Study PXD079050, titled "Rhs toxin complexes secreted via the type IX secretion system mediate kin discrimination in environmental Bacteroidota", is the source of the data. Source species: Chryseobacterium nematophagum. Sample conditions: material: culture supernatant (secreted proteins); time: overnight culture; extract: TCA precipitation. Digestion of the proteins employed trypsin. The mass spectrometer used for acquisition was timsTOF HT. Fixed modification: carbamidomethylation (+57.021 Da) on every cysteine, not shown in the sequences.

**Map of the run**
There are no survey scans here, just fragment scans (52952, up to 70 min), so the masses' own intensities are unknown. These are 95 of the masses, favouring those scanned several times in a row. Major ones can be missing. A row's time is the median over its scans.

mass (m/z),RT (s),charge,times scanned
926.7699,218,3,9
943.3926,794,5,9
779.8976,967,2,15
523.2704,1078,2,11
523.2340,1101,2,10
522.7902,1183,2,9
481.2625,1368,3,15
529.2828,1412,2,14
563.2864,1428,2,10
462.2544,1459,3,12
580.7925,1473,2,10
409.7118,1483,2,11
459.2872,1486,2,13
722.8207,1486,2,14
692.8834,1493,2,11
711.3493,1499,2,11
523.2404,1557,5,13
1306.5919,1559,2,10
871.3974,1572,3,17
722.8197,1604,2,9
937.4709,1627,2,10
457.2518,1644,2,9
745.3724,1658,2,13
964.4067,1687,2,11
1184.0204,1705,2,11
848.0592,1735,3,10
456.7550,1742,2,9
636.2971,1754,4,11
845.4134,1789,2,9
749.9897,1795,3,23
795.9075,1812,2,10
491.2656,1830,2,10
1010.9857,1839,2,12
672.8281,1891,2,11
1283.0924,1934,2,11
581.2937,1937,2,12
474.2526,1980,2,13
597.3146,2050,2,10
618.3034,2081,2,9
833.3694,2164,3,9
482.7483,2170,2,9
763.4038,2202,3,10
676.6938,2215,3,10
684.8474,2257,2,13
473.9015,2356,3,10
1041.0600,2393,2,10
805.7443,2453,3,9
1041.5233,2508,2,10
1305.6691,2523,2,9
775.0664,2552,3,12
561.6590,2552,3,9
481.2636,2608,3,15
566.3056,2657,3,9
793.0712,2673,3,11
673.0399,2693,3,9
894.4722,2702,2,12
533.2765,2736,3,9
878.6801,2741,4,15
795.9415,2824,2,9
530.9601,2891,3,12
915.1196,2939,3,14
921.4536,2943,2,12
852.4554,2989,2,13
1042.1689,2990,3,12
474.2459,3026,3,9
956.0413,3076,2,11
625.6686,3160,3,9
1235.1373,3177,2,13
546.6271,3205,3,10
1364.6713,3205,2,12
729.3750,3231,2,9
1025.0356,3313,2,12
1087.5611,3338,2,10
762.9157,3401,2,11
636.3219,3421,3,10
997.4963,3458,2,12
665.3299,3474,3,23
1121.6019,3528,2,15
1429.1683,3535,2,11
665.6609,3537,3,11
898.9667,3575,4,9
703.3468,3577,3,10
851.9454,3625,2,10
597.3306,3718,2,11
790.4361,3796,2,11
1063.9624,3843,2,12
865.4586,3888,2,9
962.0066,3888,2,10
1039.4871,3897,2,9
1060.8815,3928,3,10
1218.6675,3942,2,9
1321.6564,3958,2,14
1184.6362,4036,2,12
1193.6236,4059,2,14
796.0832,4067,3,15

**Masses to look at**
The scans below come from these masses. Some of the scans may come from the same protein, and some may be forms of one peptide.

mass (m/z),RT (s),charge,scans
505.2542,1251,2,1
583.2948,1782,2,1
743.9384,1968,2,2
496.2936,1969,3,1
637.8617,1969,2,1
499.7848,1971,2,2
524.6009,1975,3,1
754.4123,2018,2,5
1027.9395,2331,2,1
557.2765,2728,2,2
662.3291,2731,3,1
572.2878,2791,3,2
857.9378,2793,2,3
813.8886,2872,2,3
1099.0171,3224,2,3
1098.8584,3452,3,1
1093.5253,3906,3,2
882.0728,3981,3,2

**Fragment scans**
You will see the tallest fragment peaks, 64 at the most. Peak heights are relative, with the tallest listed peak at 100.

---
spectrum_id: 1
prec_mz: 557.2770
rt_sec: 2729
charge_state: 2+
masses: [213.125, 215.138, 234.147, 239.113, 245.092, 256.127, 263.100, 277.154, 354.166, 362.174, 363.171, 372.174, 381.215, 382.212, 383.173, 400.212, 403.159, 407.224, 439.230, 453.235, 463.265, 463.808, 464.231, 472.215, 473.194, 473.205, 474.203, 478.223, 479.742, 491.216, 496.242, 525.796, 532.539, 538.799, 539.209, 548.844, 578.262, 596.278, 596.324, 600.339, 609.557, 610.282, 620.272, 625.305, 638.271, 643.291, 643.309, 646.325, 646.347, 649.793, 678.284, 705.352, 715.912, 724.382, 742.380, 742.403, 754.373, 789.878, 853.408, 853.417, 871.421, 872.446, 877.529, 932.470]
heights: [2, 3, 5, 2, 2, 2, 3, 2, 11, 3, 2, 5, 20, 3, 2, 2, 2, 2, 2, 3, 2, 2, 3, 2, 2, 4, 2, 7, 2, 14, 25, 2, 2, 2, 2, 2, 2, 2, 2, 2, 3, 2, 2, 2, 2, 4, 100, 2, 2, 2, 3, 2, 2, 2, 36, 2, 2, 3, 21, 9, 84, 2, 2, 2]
Peptide candidates:
  EIEVFDFSK - 99%
Protein: ABC transporter ATPase (D1632_01070, A0A3M7LET6)
Identified fragments:
ion	m/z
y5	643.309
y7	871.421
y6	742.380
y4	496.242
y7-H2O	853.408
y3	381.215
int(EVFD)	491.216
b3-H2O	354.166
y4-H2O	478.223
b3	372.174
y2	234.147
int(VFD)	362.174
b4-H2O	453.235
a2	215.138
y5-H2O	625.305

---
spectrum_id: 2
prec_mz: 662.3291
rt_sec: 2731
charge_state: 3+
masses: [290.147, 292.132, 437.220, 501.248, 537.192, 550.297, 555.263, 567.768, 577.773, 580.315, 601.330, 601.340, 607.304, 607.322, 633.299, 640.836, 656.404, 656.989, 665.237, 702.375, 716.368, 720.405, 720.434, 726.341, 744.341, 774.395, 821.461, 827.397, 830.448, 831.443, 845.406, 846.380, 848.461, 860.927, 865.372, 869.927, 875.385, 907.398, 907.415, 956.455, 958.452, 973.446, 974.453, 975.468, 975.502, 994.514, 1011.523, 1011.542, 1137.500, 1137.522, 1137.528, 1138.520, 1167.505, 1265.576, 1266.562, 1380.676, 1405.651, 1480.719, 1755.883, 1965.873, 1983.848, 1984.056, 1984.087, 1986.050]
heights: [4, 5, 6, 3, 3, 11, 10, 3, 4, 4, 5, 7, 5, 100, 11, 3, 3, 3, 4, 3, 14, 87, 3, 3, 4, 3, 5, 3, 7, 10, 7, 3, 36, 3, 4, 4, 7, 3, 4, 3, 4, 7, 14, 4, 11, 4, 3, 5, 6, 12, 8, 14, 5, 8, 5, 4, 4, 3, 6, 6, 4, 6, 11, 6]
Peptide candidates:
  VMKEIDEEYQLGLFDR - 99%
Protein: ABC transporter ATPase (D1632_01070, A0A3M7LET6)
Identified fragments:
ion	m/z
y5	607.322
y6	720.405
y7	848.461
b9 iso1	1138.520
b6	716.368
b8	974.453
b9	1137.522
y4	550.297
b10++	633.299
y7-NH3	831.443
b10	1265.576
b7	845.406
y7-H2O	830.448
b5	601.340
y3	437.220
int(YQ)	292.132
y8-NH3	994.514
y2	290.147
b7-H2O	827.397
b8-H2O	956.455
y12-NH3	1480.719
y8	1011.523

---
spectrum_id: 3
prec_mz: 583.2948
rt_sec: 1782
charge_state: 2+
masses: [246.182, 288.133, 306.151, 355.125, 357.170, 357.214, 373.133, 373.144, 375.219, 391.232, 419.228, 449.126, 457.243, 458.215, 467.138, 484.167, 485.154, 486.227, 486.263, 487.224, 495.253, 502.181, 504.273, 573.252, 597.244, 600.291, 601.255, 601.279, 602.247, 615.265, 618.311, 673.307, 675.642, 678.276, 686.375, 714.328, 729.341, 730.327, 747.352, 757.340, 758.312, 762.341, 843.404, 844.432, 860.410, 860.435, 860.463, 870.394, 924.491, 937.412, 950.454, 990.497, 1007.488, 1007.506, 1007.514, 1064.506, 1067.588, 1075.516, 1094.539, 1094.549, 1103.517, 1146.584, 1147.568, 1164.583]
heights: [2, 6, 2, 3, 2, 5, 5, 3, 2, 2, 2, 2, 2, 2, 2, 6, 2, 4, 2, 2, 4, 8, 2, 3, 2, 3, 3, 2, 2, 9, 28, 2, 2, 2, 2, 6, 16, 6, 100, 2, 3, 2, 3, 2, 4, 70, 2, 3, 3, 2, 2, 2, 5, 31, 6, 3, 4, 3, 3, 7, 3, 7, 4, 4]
Peptide candidates:
  ASFIENEEVK - 99%
Protein: ABC transporter ATPase (D1632_01070, A0A3M7LET6)
Identified fragments:
ion	m/z
y6	747.352
y7	860.435
y8	1007.506
y5	618.311
y6-H2O	729.341
int(ENEE)	502.181
y6-NH3	730.327
b3-H2O	288.133
int(ENE)	373.133
y3-H2O	357.214
y8-H2O++	495.253
int(ENE-H2O)	355.125
y9	1094.539
y7-NH3	843.404
y5-NH3	601.279
y4-H2O	486.263
b4	419.228
y4	504.273
a4	391.232
y2	246.182

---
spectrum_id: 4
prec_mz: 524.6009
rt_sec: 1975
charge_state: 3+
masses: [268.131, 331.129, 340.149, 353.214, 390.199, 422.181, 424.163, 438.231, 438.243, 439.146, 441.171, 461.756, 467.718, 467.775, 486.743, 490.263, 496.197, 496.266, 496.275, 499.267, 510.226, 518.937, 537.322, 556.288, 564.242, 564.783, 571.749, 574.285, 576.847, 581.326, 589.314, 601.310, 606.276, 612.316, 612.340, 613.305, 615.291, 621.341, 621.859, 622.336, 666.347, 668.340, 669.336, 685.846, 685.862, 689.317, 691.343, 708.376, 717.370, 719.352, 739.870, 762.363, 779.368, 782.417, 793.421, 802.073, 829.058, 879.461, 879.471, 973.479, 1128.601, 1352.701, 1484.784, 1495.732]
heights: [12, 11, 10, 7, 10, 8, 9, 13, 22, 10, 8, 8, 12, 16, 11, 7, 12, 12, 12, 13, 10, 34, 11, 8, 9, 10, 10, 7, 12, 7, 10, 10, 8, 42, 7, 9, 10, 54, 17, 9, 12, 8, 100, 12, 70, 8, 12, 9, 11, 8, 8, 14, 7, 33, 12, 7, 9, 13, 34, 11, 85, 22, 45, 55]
Peptide candidates:
  SNELHIVFGEDRR - 99%
Protein: Ribokinase (rbsK, A0A3M7TDQ5)
Identified fragments:
ion	m/z
y9	1128.601
y11++	685.862
y10++	621.341
y12	1484.784
precursor-NH3+++	518.937
y11-H2O	1352.701
y6-NH3	762.363
b9++	499.267
b7	793.421
y8++	496.266
b3	331.129
y6++	390.199
y5-NH3	615.291
b5-NH3	564.242
y9-NH3++	556.288
y10-H2O++	612.340
y6	779.368

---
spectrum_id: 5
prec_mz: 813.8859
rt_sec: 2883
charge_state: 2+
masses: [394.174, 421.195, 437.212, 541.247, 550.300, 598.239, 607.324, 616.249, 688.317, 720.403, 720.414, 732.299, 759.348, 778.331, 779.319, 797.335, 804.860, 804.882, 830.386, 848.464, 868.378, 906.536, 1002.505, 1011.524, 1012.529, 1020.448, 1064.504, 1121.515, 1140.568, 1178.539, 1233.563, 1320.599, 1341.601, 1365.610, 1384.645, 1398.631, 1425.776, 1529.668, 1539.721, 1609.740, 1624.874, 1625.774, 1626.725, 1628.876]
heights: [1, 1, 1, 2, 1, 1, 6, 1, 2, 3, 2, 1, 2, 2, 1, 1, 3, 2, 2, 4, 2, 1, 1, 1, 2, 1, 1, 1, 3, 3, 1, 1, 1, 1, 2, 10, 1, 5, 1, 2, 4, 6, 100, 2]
Against scan 2, the neutral mass is about 358.21 Da lighter. The peaks in common include that scan's y3, y4, y5, y6, y7 and y8. Moved by the same mass: scan 2's b8 to 616.249 (b5 here), b9 to 779.319 (b6 here).
Peptide candidates:
  EIDEEYQLGLFDR - 99%
Protein: ABC transporter ATPase (D1632_01070, A0A3M7LET6)
Identified fragments:
ion	m/z
y5	607.324
y7	848.464
y9	1140.568
y6	720.403
y11	1384.645
y8 iso1	1012.529
precursor-H2O++	804.882
y8	1011.524
b5-H2O	598.239
y4	550.300
b5	616.249
b8	1020.448
y3	437.212
b6	779.319
b11-NH3	1320.599

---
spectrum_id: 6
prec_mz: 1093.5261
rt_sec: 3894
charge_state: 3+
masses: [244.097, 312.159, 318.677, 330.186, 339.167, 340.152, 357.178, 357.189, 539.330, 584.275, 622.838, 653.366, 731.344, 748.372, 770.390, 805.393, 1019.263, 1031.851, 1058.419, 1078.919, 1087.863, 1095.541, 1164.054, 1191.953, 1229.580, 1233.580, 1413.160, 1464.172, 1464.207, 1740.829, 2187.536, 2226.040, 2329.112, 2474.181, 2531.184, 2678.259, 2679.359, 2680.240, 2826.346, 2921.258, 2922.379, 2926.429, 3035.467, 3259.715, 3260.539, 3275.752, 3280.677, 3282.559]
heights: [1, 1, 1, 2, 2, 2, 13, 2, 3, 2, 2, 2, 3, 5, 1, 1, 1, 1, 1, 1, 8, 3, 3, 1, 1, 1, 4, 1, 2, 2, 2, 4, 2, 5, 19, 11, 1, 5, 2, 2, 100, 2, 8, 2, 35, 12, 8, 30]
Peptide candidates:
  QDIPFFGFTDEQISDYMSNVYKNPPLRG - 90%
Protein: Bacteriocin (D1632_08650, A0A3M7LAB0)
Identified fragments:
ion	m/z
y25	2922.379
y22	2531.184
b3	357.178
y23	2678.259
y26	3035.467
precursor-NH3+++	1087.863
y21	2474.181
b6	748.372
y19	2226.040
y24++	1413.160
b6-NH3	731.344
y20++	1164.054
y5	539.330
b3-H2O	339.167
y11++	622.838
y15	1740.829
b5-NH3	584.275
y6	653.366
b3-NH3	340.152
b7	805.393
b2	244.097
y6-NH3++	318.677

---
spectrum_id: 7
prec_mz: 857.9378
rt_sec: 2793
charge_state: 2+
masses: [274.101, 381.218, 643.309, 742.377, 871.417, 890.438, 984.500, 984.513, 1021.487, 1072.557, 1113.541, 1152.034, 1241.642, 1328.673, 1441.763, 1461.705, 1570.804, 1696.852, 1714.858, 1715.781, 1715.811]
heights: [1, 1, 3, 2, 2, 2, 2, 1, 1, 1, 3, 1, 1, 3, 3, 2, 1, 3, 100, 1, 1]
Against scan 1, this peptide measures about 601.32 Da heavier. The peaks in common include that scan's y3, y5, y6 and y7.
Peptide candidates:
  SGELSKEIEVFDFSK - 99%
Protein: ABC transporter ATPase (D1632_01070, A0A3M7LET6)
Identified fragments:
ion	m/z
precursor	1714.858
y12	1441.763
y5	643.309
y11	1328.673
y9	1113.541
y7	871.417
y6	742.377
y8	984.500
y10	1241.642
b3	274.101
y13	1570.804
b10	1072.557
y3	381.218

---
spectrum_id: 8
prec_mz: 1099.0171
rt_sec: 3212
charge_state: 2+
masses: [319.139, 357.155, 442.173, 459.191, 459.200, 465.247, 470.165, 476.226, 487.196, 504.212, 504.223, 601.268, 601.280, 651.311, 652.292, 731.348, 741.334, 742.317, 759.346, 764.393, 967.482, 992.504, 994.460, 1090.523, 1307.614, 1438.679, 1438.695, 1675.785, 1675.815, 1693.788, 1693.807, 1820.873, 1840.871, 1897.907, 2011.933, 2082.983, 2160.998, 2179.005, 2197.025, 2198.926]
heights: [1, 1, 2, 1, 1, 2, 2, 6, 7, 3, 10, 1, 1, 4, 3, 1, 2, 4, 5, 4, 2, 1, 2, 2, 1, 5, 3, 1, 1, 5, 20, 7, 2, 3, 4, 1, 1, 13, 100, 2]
Peptide candidates:
  NANGFPGTPFSDEVIGEFNGK - 99%
Protein: Bacteriocin (D1632_08650, A0A3M7LAB0)
Identified fragments:
ion	m/z
precursor	2197.025
y16	1693.807
b5	504.223
b5-NH3	487.196
a5	476.226
b8	759.346
y13	1438.679
y7	764.393
y19	2011.933
y6	651.311
b8-NH3	742.317
y18	1897.907
b8-H2O	741.334
y10-NH3	1090.523
y4	465.247
y17	1840.871
b4	357.155
y9	992.504
y20	2082.983
b6	601.268
a8	731.348
int(NGF)	319.139
y16-H2O	1675.785

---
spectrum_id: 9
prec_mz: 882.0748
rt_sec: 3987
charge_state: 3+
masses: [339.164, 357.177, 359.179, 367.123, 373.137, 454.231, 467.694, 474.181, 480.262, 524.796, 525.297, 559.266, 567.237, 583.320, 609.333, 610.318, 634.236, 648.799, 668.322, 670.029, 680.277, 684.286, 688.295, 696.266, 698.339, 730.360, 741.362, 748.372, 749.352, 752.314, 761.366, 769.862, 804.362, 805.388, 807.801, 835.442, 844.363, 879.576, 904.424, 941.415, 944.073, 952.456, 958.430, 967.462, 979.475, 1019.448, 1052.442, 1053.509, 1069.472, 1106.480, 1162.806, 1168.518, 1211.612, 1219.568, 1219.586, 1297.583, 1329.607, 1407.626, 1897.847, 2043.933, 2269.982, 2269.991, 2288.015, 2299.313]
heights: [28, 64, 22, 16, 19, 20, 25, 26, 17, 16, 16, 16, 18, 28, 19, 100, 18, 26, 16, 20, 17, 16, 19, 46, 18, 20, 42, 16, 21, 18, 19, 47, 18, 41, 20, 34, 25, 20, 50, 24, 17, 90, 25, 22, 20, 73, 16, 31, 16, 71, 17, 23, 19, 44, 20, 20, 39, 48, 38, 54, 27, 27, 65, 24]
Relative to scan 6, the neutral mass is about 634.35 Da lighter. Recurring here: scan 6's b3, b6 and b7. Shifted by that mass: scan 6's y15 to 1106.480 (y9 here), y23 to 2043.933 (y17 here), y25 to 2288.015 (y19 here).
Peptide candidates:
  QDIPFFGFTDEQISDYMSNVYK - 98%
Protein: Bacteriocin (D1632_08650, A0A3M7LAB0)
Identified fragments:
ion	m/z
y5	610.318
b8	952.456
y8	1019.448
y9	1106.480
y19	2288.015
b3	357.177
y17	2043.933
y7	904.424
b12-H2O	1407.626
y10	1219.568
y6	741.362
b7	805.388
y11-H2O	1329.607
b9	1053.509
b3-H2O	339.164
y19-H2O	2269.991
int(TDEQ)	474.181
b10	1168.518
b4	454.231
b11	1297.583
b6-H2O	730.360
int(DEQ)	373.137
b6	748.372

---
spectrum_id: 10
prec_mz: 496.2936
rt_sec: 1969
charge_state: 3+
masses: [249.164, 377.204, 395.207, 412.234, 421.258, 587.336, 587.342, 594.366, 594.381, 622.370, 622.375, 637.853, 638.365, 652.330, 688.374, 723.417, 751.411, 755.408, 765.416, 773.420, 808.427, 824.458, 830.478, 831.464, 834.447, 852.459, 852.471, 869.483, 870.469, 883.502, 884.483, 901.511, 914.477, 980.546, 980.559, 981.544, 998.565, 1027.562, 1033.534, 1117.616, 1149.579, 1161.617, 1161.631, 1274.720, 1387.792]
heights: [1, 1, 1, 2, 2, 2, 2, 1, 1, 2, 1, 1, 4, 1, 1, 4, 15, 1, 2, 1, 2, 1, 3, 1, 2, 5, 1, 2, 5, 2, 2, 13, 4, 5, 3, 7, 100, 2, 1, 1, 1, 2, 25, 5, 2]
Peptide candidates:
  VIIYPASRPLETK - 99%
Protein: ABC transporter ATPase (D1632_01070, A0A3M7LET6)
Identified fragments:
ion	m/z
y9	998.565
y10	1161.631
y8	901.511
y9-NH3	981.544
y11	1274.720
b9-NH3	980.559
y7	830.478
b8-NH3	883.502
y12	1387.792
int(PASR)	412.234
int(PASRPL)	622.370
y5	587.342
y8-NH3	884.483
y11++	637.853
y3	377.204

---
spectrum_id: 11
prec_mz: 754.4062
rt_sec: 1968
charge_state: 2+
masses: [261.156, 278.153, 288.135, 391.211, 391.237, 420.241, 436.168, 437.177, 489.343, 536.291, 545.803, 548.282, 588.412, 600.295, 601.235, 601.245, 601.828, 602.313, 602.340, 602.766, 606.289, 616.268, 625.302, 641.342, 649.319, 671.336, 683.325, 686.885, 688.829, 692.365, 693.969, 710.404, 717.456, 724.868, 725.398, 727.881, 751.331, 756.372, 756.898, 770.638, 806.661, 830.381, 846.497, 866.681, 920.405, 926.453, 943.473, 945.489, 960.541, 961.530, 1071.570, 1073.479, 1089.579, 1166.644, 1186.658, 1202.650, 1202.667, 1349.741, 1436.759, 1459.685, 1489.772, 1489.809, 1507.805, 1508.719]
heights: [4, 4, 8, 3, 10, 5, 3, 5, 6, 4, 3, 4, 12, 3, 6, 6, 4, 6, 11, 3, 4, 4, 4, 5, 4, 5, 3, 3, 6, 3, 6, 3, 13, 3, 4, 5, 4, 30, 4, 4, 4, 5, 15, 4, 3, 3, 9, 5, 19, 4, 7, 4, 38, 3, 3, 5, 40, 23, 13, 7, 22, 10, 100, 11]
Compared with scan 3, this peptide measures about 342.22 Da heavier. Moved by the same mass: scan 3's y2 to 588.412 (y5 here), y4 to 846.497 (y7 here), y5 to 960.541 (y8 here), y6 to 1089.579 (y9 here), y7 to 1202.667 (y10 here).
Peptide candidates:
  ASFIENEEVKTLK - 99%
Protein: ABC transporter ATPase (D1632_01070, A0A3M7LET6)
Identified fragments:
ion	m/z
precursor	1507.805
y10	1202.667
y9	1089.579
y11	1349.741
y8	960.541
y7	846.497
y12	1436.759
y6	717.456
y5	588.412
b3-H2O	288.135
y9-H2O	1071.570
y4	489.343
b5	548.282
a3	278.153
y9-H2O++	536.291
b8	920.405

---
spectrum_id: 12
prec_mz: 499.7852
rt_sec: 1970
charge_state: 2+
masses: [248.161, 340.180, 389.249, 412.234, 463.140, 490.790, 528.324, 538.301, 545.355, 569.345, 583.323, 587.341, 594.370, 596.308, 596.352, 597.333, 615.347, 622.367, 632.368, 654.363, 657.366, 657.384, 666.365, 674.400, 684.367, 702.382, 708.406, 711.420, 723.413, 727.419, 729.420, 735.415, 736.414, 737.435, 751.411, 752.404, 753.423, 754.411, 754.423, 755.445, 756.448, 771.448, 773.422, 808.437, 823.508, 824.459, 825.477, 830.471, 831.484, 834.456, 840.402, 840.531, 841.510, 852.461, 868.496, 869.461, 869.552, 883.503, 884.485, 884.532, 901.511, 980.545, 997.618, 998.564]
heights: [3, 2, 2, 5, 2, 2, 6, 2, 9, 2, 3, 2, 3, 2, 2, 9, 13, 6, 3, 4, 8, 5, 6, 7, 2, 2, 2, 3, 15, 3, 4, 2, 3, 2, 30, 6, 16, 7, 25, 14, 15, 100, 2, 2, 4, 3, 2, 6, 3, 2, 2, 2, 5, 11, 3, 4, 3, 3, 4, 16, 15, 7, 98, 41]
Against scan 10, this peptide measures about 488.30 Da lighter. The peaks in common include scan 10's y5, y7 and y8.
Peptide candidates:
  PASRPLETK - 90%
Protein: ABC transporter ATPase (D1632_01070, A0A3M7LET6)
Identified fragments:
ion	m/z
precursor	998.564
b7	751.411
y8	901.511
a7	723.413
b8	852.461
y7	830.471
b6	622.367
b4	412.234
y8-NH3	884.485
y2	248.161
a6	594.370
y8-H2O	883.503
a8	824.459
b8-H2O	834.456
y5	587.341

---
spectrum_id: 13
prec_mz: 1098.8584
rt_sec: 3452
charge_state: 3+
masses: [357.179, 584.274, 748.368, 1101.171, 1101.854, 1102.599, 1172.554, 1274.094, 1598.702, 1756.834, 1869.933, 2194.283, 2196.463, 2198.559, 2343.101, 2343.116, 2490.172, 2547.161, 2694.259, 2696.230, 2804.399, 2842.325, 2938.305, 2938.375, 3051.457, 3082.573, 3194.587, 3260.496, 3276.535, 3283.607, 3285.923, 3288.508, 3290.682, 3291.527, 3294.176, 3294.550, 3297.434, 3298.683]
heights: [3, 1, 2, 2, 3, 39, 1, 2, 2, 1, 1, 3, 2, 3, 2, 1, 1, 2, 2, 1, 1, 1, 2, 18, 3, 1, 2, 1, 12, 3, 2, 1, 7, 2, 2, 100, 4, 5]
Relative to scan 6, the neutral mass is about 16.00 Da heavier. The peaks in common include that scan's b3 and b6. Moved by the same mass: that scan's y15 to 1756.834, y21 to 2490.172, y22 to 2547.161, y23 to 2694.259, y25 to 2938.375.
Peptide candidates:
  QDIPFFGFTDEQISDYM(ox)SNVYKNPPLRG - 90%
Protein: Bacteriocin (D1632_08650, A0A3M7LAB0)
Identified fragments:
ion	m/z
precursor	3294.550
y25	2938.375
b3	357.179
y26	3051.457
y22	2547.161
y22++	1274.094
y23	2694.259
b6	748.368
y20	2343.101
y16	1869.933
b5-NH3	584.274
y15	1756.834
y21	2490.172

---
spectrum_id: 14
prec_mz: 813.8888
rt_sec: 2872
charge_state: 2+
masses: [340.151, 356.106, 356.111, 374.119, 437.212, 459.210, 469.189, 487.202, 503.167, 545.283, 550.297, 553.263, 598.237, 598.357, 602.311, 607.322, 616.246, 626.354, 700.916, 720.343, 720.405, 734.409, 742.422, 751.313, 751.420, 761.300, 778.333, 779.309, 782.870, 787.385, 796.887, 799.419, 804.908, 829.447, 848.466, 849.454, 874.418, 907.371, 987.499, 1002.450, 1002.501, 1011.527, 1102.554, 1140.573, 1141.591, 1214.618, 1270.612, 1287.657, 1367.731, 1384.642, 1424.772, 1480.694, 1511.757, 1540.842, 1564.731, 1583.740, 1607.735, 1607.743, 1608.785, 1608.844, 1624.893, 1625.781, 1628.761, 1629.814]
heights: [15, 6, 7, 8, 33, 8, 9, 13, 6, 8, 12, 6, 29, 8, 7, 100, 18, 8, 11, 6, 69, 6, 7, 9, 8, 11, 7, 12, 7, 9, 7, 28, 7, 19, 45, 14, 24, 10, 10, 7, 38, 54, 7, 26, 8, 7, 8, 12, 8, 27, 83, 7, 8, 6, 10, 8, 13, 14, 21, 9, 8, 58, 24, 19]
The same precursor as scan 5 and at about the same time. Shared peaks include scan 5's y3, y4, y5, y6, y7, y8, y9 and y11.
Peptide candidates:
  EIDEEYQLGLFDR - 99%
Protein: ABC transporter ATPase (D1632_01070, A0A3M7LET6)
Identified fragments:
ion	m/z
y5	607.322
y6	720.405
y8	1011.527
y7	848.466
y3	437.212
b5-H2O	598.237
y11	1384.642
y9	1140.573
b5	616.246
b3-H2O	340.151
b4	487.202
y4	550.297
b6	779.309
b6-H2O	761.300
b7	907.371
a6	751.313
b4-H2O	469.189
a4	459.210
int(DEE)	374.119
int(DEE-H2O)	356.111
b8-H2O	1002.450
y12-NH3	1480.694

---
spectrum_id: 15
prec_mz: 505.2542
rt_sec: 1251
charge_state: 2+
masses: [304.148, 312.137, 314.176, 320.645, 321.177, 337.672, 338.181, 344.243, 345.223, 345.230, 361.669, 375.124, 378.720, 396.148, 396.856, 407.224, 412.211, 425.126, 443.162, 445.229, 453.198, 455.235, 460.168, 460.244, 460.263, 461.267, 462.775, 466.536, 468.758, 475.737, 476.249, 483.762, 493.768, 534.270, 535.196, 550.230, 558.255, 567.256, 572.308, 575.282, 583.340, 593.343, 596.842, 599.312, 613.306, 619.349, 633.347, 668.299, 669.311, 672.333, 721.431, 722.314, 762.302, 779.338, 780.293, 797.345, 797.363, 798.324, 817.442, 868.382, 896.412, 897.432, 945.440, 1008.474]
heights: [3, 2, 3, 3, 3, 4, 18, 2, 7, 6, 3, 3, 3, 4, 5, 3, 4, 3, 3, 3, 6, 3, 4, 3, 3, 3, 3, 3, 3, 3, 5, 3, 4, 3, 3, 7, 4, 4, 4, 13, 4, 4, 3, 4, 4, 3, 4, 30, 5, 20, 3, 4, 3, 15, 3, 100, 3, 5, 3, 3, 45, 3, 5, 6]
Peptide candidates:
  IVETNDYR - 99%
Protein: ABC transporter ATPase (D1632_01070, A0A3M7LET6)
Identified fragments:
ion	m/z
y6	797.345
y7	896.412
y5	668.299
b6	672.333
y2	338.181
y6-H2O	779.338
y4-NH3	550.230
int(ETND)	460.168
y4	567.256

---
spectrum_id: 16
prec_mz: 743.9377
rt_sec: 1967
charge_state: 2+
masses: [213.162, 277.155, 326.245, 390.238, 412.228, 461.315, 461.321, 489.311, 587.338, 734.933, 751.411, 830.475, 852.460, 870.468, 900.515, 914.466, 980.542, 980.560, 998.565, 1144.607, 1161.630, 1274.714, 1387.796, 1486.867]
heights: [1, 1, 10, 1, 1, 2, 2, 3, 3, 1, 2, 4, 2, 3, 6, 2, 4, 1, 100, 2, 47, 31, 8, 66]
Same neutral mass as scan 10, in a different charge state and at about the same time. Recurring here: that scan's y5, y7, y9, y10, y11 and y12.
Peptide candidates:
  VIIYPASRPLETK - 99%
Protein: ABC transporter ATPase (D1632_01070, A0A3M7LET6)
Identified fragments:
ion	m/z
y9	998.565
precursor	1486.867
y10	1161.630
y11	1274.714
b3	326.245
y12	1387.796
y7	830.475
y5	587.338
b4	489.311
a4	461.315
y10-NH3	1144.607
b9-NH3	980.560
int(IIY)	390.238
int(IY)	277.155
b2	213.162
precursor-H2O++	734.933

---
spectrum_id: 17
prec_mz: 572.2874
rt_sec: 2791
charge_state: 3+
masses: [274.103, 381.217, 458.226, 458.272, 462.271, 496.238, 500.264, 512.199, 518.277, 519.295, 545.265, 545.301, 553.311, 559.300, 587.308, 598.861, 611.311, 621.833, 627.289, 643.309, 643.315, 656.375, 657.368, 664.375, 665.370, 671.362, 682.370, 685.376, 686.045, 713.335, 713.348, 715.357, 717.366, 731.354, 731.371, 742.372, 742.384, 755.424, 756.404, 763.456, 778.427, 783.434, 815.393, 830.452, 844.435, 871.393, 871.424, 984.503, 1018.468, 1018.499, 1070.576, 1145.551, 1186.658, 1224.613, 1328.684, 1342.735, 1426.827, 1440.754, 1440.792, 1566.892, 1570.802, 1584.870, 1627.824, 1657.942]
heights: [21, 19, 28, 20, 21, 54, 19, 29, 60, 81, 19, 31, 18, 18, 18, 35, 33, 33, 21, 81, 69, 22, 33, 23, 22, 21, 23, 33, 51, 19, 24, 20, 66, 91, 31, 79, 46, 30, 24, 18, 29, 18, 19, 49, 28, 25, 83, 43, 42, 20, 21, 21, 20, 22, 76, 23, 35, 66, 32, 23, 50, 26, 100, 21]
The same neutral mass as scan 7, at another charge and at about the same time. Recurring here: scan 7's b3, y3, y5, y6, y7, y8, y11 and y13.
Peptide candidates:
  SGELSKEIEVFDFSK - 99%
Protein: ABC transporter ATPase (D1632_01070, A0A3M7LET6)
Identified fragments:
ion	m/z
y14	1627.824
b7	731.354
y7	871.424
y5	643.309
y6	742.372
y11	1328.684
y4	496.238
y13	1570.802
y8	984.503
b8	844.435
b7-H2O	713.348
y10-NH3	1224.613
b3	274.103
y3	381.217

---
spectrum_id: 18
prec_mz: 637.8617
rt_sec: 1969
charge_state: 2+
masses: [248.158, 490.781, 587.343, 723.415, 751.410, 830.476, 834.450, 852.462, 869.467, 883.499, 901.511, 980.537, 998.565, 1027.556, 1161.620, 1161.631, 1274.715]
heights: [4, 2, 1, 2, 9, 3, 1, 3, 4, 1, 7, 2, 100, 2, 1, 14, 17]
Relative to scan 10, the neutral mass is about 212.15 Da lighter. Shared peaks include that scan's y5, y7, y8, y9 and y10.
Peptide candidates:
  IYPASRPLETK - 99%
Protein: ABC transporter ATPase (D1632_01070, A0A3M7LET6)
Identified fragments:
ion	m/z
y9	998.565
precursor	1274.715
y10	1161.631
y8	901.511
y2	248.158
y7	830.476
y9-H2O++	490.781
b9	1027.556
y5	587.343
y8-H2O	883.499

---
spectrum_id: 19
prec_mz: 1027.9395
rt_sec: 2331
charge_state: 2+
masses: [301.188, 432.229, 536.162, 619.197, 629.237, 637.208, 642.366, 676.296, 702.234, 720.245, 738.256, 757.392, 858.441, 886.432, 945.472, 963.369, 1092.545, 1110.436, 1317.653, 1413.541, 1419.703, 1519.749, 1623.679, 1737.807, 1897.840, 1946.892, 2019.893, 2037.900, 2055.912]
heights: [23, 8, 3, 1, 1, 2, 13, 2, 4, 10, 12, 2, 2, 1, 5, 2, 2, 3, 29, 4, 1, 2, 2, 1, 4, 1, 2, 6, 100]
Peptide candidates: not identified
Part of the spectrum fits: ASCGCTTPQFSTDPIMPGK/2 at m/z 1027.96, with y3 301.188, y4 432.229, b5 536.162, b6 637.208, y6 642.366, b7 738.256, y7 757.392, y8 858.441, y9 945.472, b9 963.369, y10 1092.545, b10 1110.436, y12 1317.653, b13 1413.541, y14 1519.749, b15 1623.679

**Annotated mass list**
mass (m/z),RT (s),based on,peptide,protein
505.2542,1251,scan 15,IVETNDYR,ABC transporter ATPase (A0A3M7LET6)
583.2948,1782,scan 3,ASFIENEEVK,ABC transporter ATPase (A0A3M7LET6)
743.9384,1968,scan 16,VIIYPASRPLETK,ABC transporter ATPase (A0A3M7LET6)
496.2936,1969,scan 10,VIIYPASRPLETK,ABC transporter ATPase (A0A3M7LET6)
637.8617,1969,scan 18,IYPASRPLETK,ABC transporter ATPase (A0A3M7LET6)
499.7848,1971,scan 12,PASRPLETK,ABC transporter ATPase (A0A3M7LET6)
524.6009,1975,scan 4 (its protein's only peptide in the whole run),SNELHIVFGEDRR,rbsK (rests on one peptide)
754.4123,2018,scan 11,ASFIENEEVKTLK,ABC transporter ATPase (A0A3M7LET6)
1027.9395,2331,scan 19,unknown,-
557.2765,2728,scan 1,EIEVFDFSK,ABC transporter ATPase (A0A3M7LET6)
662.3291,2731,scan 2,VMKEIDEEYQLGLFDR,ABC transporter ATPase (A0A3M7LET6)
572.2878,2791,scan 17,SGELSKEIEVFDFSK,ABC transporter ATPase (A0A3M7LET6)
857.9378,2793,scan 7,SGELSKEIEVFDFSK,ABC transporter ATPase (A0A3M7LET6)
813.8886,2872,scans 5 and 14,EIDEEYQLGLFDR,ABC transporter ATPase (A0A3M7LET6)
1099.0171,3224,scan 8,NANGFPGTPFSDEVIGEFNGK,Bacteriocin (A0A3M7LAB0)
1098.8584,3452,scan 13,QDIPFFGFTDEQISDYM(ox)SNVYKNPPLRG,Bacteriocin (A0A3M7LAB0)
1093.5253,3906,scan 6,QDIPFFGFTDEQISDYMSNVYKNPPLRG,Bacteriocin (A0A3M7LAB0)
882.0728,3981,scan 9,QDIPFFGFTDEQISDYMSNVYK,Bacteriocin (A0A3M7LAB0)

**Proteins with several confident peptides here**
- Scans 1, 2, 3, 5, 7, 10, 11, 12, 14, 15, 16, 17 and 18: 10 peptides of ABC transporter ATPase (D1632_01070, A0A3M7LET6). These scans cover residues 8-28, 85-100, 103-115 and 125-139 of its 162 residues.
- Scans 6, 8, 9 and 13: 3 peptides of Bacteriocin (D1632_08650, A0A3M7LAB0). These scans cover residues 23-43 and 48-75 of its 75 residues.